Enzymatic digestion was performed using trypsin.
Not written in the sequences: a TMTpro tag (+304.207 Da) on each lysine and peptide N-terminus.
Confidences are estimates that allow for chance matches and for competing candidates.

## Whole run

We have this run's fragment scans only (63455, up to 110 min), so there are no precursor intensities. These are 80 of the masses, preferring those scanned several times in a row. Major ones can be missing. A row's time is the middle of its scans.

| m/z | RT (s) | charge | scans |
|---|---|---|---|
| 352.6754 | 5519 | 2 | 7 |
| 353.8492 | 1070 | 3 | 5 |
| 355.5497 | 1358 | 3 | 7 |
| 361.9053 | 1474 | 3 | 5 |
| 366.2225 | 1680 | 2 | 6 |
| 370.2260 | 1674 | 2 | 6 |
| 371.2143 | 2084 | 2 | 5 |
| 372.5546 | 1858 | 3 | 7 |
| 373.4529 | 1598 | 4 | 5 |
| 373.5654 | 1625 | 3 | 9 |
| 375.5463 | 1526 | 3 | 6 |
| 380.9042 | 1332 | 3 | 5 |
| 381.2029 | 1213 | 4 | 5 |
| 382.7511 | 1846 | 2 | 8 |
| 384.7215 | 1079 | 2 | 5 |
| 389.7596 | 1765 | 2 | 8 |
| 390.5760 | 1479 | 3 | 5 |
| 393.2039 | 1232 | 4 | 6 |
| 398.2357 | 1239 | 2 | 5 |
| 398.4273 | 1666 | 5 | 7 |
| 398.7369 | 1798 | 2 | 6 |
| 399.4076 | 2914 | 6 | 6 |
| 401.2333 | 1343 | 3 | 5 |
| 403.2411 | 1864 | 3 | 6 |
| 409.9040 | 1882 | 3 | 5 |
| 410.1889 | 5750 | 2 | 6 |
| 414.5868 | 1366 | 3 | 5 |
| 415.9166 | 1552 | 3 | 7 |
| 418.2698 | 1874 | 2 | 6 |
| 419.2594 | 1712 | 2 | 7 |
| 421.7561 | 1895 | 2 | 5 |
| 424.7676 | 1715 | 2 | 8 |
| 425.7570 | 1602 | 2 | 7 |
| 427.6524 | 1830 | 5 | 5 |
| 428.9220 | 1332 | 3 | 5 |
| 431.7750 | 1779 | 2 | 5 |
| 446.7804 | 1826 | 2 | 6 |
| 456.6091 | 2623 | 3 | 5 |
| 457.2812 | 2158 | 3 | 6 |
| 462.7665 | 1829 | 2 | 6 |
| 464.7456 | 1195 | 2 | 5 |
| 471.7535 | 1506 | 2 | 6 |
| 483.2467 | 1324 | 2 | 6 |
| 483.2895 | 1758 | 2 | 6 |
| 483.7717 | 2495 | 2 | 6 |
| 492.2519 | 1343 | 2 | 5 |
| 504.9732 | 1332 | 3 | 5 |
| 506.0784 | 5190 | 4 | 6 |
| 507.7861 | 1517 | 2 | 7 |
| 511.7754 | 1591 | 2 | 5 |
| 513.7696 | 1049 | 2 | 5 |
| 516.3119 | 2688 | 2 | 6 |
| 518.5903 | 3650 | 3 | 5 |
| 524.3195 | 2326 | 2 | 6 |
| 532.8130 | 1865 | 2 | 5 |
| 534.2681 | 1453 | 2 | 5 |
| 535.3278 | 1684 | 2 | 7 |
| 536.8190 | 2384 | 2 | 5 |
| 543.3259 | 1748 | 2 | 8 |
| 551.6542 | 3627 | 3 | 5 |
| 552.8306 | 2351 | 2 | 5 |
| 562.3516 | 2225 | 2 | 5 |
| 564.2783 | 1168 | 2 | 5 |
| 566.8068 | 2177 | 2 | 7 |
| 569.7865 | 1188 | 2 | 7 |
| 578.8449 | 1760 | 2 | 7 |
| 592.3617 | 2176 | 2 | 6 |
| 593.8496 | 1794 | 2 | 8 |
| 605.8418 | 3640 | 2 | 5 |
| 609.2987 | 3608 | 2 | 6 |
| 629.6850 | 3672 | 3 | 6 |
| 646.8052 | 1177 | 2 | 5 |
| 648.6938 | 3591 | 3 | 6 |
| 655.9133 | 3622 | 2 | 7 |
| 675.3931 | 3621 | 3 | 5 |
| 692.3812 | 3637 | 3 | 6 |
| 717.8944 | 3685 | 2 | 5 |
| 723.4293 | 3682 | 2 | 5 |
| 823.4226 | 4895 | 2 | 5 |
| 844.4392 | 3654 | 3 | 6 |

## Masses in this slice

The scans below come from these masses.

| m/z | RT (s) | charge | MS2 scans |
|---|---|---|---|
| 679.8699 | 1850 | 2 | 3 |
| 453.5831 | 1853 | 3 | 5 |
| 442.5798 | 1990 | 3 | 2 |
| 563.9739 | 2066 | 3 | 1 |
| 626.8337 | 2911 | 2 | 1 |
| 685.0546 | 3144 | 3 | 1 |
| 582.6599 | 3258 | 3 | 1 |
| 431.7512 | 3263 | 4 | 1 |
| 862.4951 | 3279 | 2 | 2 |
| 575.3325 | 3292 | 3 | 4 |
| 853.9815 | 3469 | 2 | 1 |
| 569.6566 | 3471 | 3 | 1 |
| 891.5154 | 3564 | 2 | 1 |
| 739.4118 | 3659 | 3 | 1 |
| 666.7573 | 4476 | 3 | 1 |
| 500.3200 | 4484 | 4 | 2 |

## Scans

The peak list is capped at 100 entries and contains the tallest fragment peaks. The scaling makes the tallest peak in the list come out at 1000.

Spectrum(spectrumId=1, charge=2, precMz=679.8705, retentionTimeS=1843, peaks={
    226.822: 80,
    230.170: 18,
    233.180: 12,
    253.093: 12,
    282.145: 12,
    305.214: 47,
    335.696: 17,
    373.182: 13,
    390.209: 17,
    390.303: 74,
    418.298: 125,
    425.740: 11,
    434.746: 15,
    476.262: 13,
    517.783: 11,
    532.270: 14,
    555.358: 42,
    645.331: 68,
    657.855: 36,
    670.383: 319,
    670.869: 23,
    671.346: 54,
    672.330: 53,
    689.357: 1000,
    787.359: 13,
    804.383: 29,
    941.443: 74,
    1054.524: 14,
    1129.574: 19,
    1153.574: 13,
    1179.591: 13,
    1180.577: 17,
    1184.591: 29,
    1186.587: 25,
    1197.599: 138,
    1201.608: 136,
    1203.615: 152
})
Rank 1: IHDPTTTNR [99%]
Interpreted peaks: 689.357 y6, 670.383 b3, 418.298 b1, 390.303 a1, 941.443 y8, 672.330 y6-NH3, 305.214 intact tag, 555.358 b2, 804.383 y7, 670.869 prec-H2O++, 390.209 y3, 434.746 b5++, 787.359 y7-NH3, 476.262 b6-H2O++, 373.182 y3-NH3, 253.093 int. HD, 425.740 b5-H2O++

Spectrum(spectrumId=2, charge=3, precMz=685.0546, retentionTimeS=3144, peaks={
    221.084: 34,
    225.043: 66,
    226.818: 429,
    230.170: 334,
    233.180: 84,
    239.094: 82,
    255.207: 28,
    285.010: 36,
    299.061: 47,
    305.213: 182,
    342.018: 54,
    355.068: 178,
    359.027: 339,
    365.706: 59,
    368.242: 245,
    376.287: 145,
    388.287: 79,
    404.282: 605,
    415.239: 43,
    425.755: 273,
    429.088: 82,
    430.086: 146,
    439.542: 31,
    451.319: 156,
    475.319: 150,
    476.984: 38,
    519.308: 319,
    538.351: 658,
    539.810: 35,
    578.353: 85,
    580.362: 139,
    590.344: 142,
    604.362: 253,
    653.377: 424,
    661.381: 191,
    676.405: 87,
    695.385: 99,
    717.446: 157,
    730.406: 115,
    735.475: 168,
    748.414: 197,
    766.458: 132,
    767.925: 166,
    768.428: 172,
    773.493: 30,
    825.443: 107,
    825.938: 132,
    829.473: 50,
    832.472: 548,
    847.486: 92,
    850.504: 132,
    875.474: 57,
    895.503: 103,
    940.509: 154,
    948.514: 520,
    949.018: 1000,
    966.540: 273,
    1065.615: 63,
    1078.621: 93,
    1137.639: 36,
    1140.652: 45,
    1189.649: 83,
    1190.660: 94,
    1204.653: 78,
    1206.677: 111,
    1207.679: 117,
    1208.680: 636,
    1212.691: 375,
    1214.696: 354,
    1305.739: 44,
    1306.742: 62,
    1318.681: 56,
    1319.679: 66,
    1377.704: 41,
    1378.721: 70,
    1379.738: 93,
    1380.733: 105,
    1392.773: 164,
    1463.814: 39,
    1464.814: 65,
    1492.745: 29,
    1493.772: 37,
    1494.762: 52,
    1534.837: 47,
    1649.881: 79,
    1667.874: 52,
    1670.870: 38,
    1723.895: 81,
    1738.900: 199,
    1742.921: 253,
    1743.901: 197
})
Rank 1: VDAASVQLDDKQR [99%]
Interpreted peaks: 404.282 b1, 948.514 y5-NH3, 653.377 y8++, 519.308 b2, 425.755 y4++, 368.242 y3++, 748.414 b5, 661.381 b4, 305.213 intact tag, 768.428 y11++ isotope, 735.475 y3, 767.925 y11++, 1392.773 y9, 376.287 a1, 590.344 b3, 850.504 y4, 825.938 y12++ isotope, 1207.679 y7 isotope, 730.406 b5-H2O, 1206.677 y7, 825.443 y12++, 1190.660 y7-NH3 isotope, 1078.621 y6, 847.486 b6, 1189.649 y7-NH3, 1649.881 y12, 1319.679 b10 isotope, 1464.814 y10 isotope, 1306.742 y8 isotope, 1318.681 b10, 829.473 b6-H2O, 1534.837 y11, 1305.739 y8, 1463.814 y10, 539.810 y6++

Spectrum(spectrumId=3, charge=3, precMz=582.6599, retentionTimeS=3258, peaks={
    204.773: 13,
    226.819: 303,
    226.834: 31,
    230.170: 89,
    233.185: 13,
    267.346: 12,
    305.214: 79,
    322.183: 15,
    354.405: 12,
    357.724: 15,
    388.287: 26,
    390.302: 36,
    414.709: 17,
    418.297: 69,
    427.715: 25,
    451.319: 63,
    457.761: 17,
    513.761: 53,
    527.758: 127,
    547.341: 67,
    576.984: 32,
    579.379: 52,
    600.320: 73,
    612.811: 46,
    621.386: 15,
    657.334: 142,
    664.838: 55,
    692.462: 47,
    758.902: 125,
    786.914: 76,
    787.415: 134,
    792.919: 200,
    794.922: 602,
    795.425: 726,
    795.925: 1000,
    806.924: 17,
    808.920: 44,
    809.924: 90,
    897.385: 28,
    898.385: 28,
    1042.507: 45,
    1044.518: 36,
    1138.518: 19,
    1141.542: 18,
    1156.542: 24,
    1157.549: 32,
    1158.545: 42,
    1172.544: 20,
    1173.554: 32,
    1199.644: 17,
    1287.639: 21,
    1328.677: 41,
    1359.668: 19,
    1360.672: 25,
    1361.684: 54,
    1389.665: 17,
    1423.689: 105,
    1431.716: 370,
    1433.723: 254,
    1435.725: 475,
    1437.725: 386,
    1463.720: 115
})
Rank 1: LEGNNAELGAK with a sodium ion in place of a proton (+21.982 Da); the site is not settled [40%] or anything else [60%]
Interpreted peaks: 305.214 intact tag, 600.320 y9++, 418.297 b1, 547.341 b2, 451.319 y1, 664.838 y10++, 579.379 y3, 692.462 y4, 1328.677 y10, 390.302 a1, 576.984 prec-NH3+++, 457.761 y6++, 1199.644 y9

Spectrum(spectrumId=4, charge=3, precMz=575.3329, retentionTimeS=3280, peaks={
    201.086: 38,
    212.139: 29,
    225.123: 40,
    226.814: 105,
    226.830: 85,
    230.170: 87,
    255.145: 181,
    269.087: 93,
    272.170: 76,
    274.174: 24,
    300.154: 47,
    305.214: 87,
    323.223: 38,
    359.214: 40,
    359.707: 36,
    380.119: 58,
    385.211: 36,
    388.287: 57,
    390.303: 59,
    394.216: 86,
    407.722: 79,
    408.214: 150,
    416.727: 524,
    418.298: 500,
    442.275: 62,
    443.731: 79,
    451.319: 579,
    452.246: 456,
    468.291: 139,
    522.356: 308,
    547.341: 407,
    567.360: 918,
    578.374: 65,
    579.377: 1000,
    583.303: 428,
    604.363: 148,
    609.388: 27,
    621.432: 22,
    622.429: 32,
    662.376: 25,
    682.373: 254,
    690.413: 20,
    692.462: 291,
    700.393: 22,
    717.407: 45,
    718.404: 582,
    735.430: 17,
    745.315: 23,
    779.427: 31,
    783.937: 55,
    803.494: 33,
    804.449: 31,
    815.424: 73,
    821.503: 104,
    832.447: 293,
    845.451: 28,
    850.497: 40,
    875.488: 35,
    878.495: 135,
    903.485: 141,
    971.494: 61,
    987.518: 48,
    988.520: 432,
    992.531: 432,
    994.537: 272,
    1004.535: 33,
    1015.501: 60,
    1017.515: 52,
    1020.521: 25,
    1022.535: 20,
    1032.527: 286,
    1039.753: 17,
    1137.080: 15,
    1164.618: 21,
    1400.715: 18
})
Rank 1: LEGNNAELGAK [99%]
Interpreted peaks: 579.377 y3, 718.404 b4, 451.319 y1, 418.298 b1, 547.341 b2, 522.356 y2, 832.447 b5, 692.462 y4, 1032.527 b7, 604.363 b3, 903.485 b6, 821.503 y5, 305.214 intact tag, 815.424 b5-NH3, 1015.501 b7-NH3, 390.303 a1, 300.154 int. ELG, 201.086 int. AE, 875.488 a6, 1004.535 a7, 803.494 y5-H2O, 804.449 a5, 700.393 b4-H2O, 690.413 a4

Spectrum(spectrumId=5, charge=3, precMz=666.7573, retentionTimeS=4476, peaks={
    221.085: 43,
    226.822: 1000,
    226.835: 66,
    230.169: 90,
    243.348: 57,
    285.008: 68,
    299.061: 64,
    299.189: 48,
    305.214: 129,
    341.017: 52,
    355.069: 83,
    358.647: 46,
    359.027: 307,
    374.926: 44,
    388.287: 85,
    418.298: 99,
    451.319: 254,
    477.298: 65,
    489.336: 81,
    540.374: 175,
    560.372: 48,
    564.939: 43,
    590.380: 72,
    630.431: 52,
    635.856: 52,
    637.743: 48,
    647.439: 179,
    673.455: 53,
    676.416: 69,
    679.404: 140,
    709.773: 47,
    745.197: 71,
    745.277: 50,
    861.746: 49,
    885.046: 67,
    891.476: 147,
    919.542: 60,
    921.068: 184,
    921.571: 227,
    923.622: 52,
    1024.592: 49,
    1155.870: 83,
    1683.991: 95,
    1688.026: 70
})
Rank 1: IAALMDKPVK [99%]
Interpreted peaks: 451.319 y1, 647.439 y3, 540.374 y4++, 305.214 intact tag, 418.298 b1, 489.336 b2, 676.416 b7++, 673.455 b4, 560.372 b3

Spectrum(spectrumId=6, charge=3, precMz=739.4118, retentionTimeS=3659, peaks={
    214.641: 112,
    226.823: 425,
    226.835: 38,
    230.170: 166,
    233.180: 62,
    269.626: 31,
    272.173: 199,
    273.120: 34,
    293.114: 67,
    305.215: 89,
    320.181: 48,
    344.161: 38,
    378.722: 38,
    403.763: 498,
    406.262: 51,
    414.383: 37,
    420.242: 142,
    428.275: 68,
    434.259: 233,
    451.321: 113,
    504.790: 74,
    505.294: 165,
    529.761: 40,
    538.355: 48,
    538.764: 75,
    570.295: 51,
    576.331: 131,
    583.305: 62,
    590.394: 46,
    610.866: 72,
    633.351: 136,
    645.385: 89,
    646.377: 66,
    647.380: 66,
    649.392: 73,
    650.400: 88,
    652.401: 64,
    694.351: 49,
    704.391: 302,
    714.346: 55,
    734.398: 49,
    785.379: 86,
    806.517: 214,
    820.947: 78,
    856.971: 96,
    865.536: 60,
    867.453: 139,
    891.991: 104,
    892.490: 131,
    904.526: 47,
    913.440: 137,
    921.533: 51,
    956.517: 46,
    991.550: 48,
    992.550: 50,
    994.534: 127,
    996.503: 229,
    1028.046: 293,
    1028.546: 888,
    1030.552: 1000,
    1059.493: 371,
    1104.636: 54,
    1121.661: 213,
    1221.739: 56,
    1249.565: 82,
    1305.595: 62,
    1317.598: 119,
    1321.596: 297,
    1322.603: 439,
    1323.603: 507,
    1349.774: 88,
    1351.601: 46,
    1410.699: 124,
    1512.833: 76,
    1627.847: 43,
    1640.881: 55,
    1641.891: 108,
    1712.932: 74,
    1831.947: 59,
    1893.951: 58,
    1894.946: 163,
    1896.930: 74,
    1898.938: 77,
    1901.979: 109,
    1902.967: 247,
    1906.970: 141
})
Rank 1: EAAGAYEVLSDAQKR [99%]
Interpreted peaks: 403.763 y4++, 704.391 b5, 434.259 b1, 996.503 b7, 806.517 y4, 1121.661 y7, 505.294 b2, 867.453 b6, 633.351 b4, 576.331 b3, 892.490 y14++ isotope, 1410.699 b11, 1641.891 y12 isotope, 891.991 y14++, 305.215 intact tag, 1349.774 y9, 820.947 y12++, 1512.833 y10, 504.790 y6++, 610.866 y8++, 1640.881 y12, 1104.636 y7-NH3, 406.262 a1, 921.533 y5, 992.550 y6-NH3 isotope, 991.550 y6-NH3, 904.526 y5-NH3, 590.394 y2-NH3

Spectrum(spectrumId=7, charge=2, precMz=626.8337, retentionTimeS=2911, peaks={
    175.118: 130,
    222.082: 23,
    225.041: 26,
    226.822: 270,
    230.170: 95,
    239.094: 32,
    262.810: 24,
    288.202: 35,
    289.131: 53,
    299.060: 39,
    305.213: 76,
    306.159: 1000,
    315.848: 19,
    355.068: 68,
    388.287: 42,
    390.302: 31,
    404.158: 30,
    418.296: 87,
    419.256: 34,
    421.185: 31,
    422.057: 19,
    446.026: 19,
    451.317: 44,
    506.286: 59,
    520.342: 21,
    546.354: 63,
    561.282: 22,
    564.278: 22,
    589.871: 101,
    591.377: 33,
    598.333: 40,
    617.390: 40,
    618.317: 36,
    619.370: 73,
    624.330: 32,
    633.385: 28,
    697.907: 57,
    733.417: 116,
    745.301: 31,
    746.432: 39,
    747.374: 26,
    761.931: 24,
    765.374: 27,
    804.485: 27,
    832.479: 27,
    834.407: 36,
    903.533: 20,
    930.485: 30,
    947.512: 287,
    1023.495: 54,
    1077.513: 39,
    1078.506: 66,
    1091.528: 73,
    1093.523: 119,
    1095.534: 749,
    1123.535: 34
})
Rank 1: NSLNVDMR [99%]
Interpreted peaks: 306.159 y2, 947.512 b6, 175.118 y1, 733.417 b4, 305.213 intact tag, 619.370 b3, 506.286 b2, 289.131 y2-NH3, 834.407 y7, 618.317 prec-NH3++, 419.256 b1, 591.377 a3, 421.185 y3, 930.485 b6-NH3, 404.158 y3-NH3, 804.485 a5, 832.479 b5, 747.374 y6

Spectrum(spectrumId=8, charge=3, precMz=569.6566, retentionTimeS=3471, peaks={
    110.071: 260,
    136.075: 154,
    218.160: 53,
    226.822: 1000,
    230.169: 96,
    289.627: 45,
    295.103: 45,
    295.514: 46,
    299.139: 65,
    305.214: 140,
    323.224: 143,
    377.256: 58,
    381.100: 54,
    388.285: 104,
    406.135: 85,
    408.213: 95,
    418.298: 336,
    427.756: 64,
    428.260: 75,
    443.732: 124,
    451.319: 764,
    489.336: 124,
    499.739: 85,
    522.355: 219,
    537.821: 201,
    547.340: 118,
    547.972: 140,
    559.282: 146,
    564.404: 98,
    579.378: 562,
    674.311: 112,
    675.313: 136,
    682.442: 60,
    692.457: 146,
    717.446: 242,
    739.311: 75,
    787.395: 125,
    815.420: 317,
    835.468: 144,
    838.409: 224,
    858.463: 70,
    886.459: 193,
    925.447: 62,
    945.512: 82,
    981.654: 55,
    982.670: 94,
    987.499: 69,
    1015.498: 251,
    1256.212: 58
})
Rank 1: LEGN[Ammonia-loss]NAELGAK [35%] or LEGNN[Ammonia-loss]AELGAK [35%] or anything else [30%]
Too few site-determining ions to place the modification firmly.
Interpreted peaks (top candidate): 451.319 y1, 579.378 y3, 418.298 b1, 815.420 b5, 1015.498 b7, 522.355 y2, 886.459 b6, 692.457 y4, 305.214 intact tag, 547.340 b2, 858.463 a6, 987.499 a7

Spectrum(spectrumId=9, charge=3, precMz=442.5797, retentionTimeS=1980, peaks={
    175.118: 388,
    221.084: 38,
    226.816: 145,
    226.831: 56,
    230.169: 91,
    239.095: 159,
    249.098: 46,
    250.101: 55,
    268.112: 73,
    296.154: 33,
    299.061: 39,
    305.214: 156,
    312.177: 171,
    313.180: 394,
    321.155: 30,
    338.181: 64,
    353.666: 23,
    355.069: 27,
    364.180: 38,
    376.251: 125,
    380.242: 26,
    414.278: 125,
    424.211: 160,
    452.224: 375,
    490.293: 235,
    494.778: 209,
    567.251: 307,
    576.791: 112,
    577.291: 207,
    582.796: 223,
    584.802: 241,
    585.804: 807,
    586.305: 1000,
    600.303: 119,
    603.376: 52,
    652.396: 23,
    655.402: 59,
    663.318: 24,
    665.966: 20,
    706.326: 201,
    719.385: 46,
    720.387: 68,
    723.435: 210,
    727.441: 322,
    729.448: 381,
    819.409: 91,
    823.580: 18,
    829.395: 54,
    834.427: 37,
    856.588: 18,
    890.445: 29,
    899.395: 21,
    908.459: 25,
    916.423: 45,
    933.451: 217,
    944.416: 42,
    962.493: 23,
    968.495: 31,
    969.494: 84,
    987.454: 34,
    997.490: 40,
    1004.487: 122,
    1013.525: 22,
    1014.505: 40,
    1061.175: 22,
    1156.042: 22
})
Rank 1: ANLRDNYR [99%]
Interpreted peaks: 175.118 y1, 452.224 y3, 567.251 y4, 490.293 b2, 933.451 y7-NH3, 494.778 b6++, 706.326 y5-NH3, 305.214 intact tag, 376.251 b1, 819.409 y6-NH3, 338.181 y2, 603.376 b3, 321.155 y2-NH3, 380.242 b4++, 353.666 y5-NH3++

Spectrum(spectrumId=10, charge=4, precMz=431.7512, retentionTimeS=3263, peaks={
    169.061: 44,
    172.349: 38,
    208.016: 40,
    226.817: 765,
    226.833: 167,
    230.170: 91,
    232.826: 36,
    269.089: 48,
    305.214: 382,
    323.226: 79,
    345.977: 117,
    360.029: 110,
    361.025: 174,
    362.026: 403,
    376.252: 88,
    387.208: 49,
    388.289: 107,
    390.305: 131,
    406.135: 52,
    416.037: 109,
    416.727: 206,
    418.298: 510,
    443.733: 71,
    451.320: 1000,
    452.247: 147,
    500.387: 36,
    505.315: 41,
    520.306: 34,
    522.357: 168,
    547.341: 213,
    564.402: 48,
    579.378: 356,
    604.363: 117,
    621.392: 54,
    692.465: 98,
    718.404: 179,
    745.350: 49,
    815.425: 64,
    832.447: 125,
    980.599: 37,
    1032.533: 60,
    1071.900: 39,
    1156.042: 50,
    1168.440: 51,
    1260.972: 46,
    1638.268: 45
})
Same neutral mass as scan 4, at another charge and at about the same time. Recurring here: scan 4's b3, b4, b5, b7, y1, y2, y3 and y4.
Rank 1: LEGNNAELGAK [99%]
Interpreted peaks: 451.320 y1, 418.298 b1, 305.214 intact tag, 579.378 y3, 547.341 b2, 718.404 b4, 522.357 y2, 390.305 a1, 832.447 b5, 604.363 b3, 692.465 y4, 815.425 b5-NH3, 1032.533 b7

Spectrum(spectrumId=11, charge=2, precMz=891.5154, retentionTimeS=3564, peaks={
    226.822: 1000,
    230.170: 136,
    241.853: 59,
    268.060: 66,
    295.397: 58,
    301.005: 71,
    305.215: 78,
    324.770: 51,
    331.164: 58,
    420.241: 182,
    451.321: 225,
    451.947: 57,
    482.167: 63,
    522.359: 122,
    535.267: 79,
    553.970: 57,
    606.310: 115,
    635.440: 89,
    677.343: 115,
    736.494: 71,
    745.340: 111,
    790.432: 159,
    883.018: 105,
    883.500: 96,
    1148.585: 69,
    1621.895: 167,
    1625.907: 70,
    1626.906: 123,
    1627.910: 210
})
Rank 1: DDAAIQQTLAK [99%]
Interpreted peaks: 451.321 y1, 420.241 b1, 790.432 b5, 522.359 y2, 677.343 b4, 606.310 b3, 883.018 prec-NH3++, 635.440 y3, 535.267 b2, 305.215 intact tag, 736.494 y4

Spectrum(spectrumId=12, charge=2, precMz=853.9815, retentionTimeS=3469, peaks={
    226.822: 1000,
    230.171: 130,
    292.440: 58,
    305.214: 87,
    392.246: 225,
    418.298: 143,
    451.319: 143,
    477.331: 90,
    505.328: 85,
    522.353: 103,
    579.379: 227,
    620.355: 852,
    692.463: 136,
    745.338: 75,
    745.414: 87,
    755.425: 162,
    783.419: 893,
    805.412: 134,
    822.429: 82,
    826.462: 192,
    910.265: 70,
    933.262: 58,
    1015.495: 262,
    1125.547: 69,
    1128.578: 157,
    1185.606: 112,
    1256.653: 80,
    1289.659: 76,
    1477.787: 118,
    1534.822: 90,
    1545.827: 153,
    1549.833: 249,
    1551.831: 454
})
Rank 1: LEGN[Ammonia-loss]NAELGAK [35%] or LEGNN[Ammonia-loss]AELGAK [35%] or anything else [30%]
Too few site-determining ions to place the modification firmly.
Interpreted peaks (top candidate): 1015.495 b7, 579.379 y3, 1128.578 b8, 418.298 b1, 451.319 y1, 692.463 y4, 1185.606 b9, 522.353 y2, 305.214 intact tag, 505.328 y2-NH3, 1256.653 b10, 1289.659 y10

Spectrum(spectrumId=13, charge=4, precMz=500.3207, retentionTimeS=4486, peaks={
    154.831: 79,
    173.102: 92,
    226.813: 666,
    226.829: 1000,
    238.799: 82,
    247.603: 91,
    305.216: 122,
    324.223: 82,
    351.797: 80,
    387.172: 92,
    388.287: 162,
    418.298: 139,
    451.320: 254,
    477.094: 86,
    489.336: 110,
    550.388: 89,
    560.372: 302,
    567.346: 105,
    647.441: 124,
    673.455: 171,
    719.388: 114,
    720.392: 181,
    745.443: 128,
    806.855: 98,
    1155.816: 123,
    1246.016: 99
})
Same neutral mass as scan 5, in a different charge state and at about the same time. The peaks in common include that scan's b1, b2, b3, b4, y1 and y3.
Rank 1: IAALMDKPVK [99%]
Interpreted peaks: 560.372 b3, 451.320 y1, 673.455 b4, 418.298 b1, 647.441 y3, 305.216 intact tag, 489.336 b2, 550.388 y2, 324.223 y3++

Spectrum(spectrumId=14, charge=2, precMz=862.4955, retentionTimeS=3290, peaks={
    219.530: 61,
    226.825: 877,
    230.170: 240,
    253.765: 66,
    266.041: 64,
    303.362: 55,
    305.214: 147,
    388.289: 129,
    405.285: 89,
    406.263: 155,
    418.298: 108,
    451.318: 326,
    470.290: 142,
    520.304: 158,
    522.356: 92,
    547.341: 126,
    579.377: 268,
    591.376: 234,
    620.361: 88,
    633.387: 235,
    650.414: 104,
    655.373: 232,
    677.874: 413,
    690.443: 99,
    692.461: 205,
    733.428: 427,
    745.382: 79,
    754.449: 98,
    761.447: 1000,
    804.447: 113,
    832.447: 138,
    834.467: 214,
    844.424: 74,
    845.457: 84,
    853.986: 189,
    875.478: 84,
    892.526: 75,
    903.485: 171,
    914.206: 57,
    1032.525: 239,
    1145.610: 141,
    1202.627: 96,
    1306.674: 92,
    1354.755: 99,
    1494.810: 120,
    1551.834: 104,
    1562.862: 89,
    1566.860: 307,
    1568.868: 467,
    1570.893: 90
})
The same neutral mass as scan 4, in a different charge state and at about the same time. The peaks in common include scan 4's b2, b5, b6, b7, y1, y2, y3 and y4.
Rank 1: LEGNNAELGAK [99%]
Interpreted peaks: 451.318 y1, 579.377 y3, 1032.525 b7, 692.461 y4, 853.986 prec-NH3++, 903.485 b6, 305.214 intact tag, 1145.610 b8, 832.447 b5, 547.341 b2, 804.447 a5, 418.298 b1, 1202.627 b9, 1306.674 y10, 522.356 y2

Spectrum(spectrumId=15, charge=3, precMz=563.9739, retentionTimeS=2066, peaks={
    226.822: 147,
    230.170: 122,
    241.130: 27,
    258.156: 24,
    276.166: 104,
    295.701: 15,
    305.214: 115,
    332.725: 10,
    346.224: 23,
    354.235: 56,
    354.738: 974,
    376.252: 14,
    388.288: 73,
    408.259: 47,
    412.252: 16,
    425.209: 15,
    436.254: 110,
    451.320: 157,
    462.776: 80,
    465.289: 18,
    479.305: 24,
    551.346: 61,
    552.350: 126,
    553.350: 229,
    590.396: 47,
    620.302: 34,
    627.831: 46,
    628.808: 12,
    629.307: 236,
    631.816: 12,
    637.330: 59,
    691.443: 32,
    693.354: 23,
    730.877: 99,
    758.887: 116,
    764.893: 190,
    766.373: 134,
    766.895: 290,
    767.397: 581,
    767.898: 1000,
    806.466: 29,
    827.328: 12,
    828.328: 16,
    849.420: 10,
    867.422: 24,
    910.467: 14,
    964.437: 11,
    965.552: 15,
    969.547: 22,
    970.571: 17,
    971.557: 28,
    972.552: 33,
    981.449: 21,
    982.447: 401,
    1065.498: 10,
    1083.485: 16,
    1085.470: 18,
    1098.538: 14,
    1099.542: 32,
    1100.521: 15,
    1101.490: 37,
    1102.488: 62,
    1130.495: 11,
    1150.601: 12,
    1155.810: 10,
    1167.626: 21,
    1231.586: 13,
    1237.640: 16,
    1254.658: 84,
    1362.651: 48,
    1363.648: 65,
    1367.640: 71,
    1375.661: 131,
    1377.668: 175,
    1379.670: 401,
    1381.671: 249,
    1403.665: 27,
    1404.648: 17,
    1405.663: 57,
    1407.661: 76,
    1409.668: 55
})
Rank 1: MSGGETDTRK [99%]
Interpreted peaks: 354.738 y3++, 982.447 b7, 451.320 y1, 766.373 b5, 305.214 intact tag, 436.254 b1, 1254.658 y9, 462.776 y5++, 637.330 b4, 590.396 y2-NH3, 408.259 a1, 627.831 y9++, 620.302 b9++, 691.443 y3-NH3, 806.466 y4-NH3, 867.422 b6, 346.224 y3-NH3++, 1167.626 y8, 1083.485 b8, 1237.640 y9-NH3, 412.252 y4++, 295.701 y2-NH3++, 1150.601 y8-NH3, 964.437 b7-H2O

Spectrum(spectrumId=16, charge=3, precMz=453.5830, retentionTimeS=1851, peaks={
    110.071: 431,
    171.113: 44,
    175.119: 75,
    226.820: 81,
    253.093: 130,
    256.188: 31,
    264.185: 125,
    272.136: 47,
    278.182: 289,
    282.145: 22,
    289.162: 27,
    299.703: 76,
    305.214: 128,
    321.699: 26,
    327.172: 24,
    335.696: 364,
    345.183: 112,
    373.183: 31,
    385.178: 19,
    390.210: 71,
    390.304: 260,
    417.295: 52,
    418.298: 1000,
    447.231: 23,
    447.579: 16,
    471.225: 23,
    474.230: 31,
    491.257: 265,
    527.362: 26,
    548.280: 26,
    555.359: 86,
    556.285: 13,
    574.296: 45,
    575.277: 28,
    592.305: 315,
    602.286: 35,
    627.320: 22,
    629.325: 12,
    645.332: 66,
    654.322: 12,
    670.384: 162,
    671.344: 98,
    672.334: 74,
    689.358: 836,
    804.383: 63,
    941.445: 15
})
Same neutral mass as scan 1, in a different charge state and at about the same time. The peaks in common include scan 1's b1, b2, b3, y3, y6, y7 and y8.
Rank 1: IHDPTTTNR [99%]
Interpreted peaks: 418.298 b1, 689.358 y6, 110.071 H immonium, 335.696 b3++, 592.305 y5, 278.182 b2++, 491.257 y4, 390.304 a1, 670.384 b3, 253.093 int. HD, 305.214 intact tag, 345.183 y6++, 671.344 y6-H2O, 555.359 b2, 175.119 y1, 672.334 y6-NH3, 390.210 y3, 804.383 y7, 272.136 y2-NH3, 574.296 y5-H2O, 474.230 y4-NH3, 373.183 y3-NH3, 575.277 y5-NH3, 289.162 y2, 527.362 a2, 471.225 y8++, 447.579 prec-H2O+++, 941.445 y8

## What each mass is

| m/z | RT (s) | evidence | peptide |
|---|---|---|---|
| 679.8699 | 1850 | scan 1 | IHDPTTTNR |
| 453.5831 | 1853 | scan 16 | IHDPTTTNR |
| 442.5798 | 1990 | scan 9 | ANLRDNYR |
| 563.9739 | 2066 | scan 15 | MSGGETDTRK |
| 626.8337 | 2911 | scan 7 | NSLNVDMR |
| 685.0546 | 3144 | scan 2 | VDAASVQLDDKQR |
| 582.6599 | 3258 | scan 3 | LEGNNAELGAK with a sodium ion in place of a proton (+21.982 Da); the site is not settled (only a guess) |
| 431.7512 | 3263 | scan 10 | LEGNNAELGAK |
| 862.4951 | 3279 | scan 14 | LEGNNAELGAK |
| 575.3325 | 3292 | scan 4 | LEGNNAELGAK |
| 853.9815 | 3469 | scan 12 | LEGN[Ammonia-loss]NAELGAK (only a guess) |
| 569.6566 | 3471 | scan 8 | LEGN[Ammonia-loss]NAELGAK (only a guess) |
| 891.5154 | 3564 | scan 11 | DDAAIQQTLAK |
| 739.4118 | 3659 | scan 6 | EAAGAYEVLSDAQKR |
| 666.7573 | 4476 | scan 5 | IAALMDKPVK |
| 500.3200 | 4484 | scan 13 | IAALMDKPVK |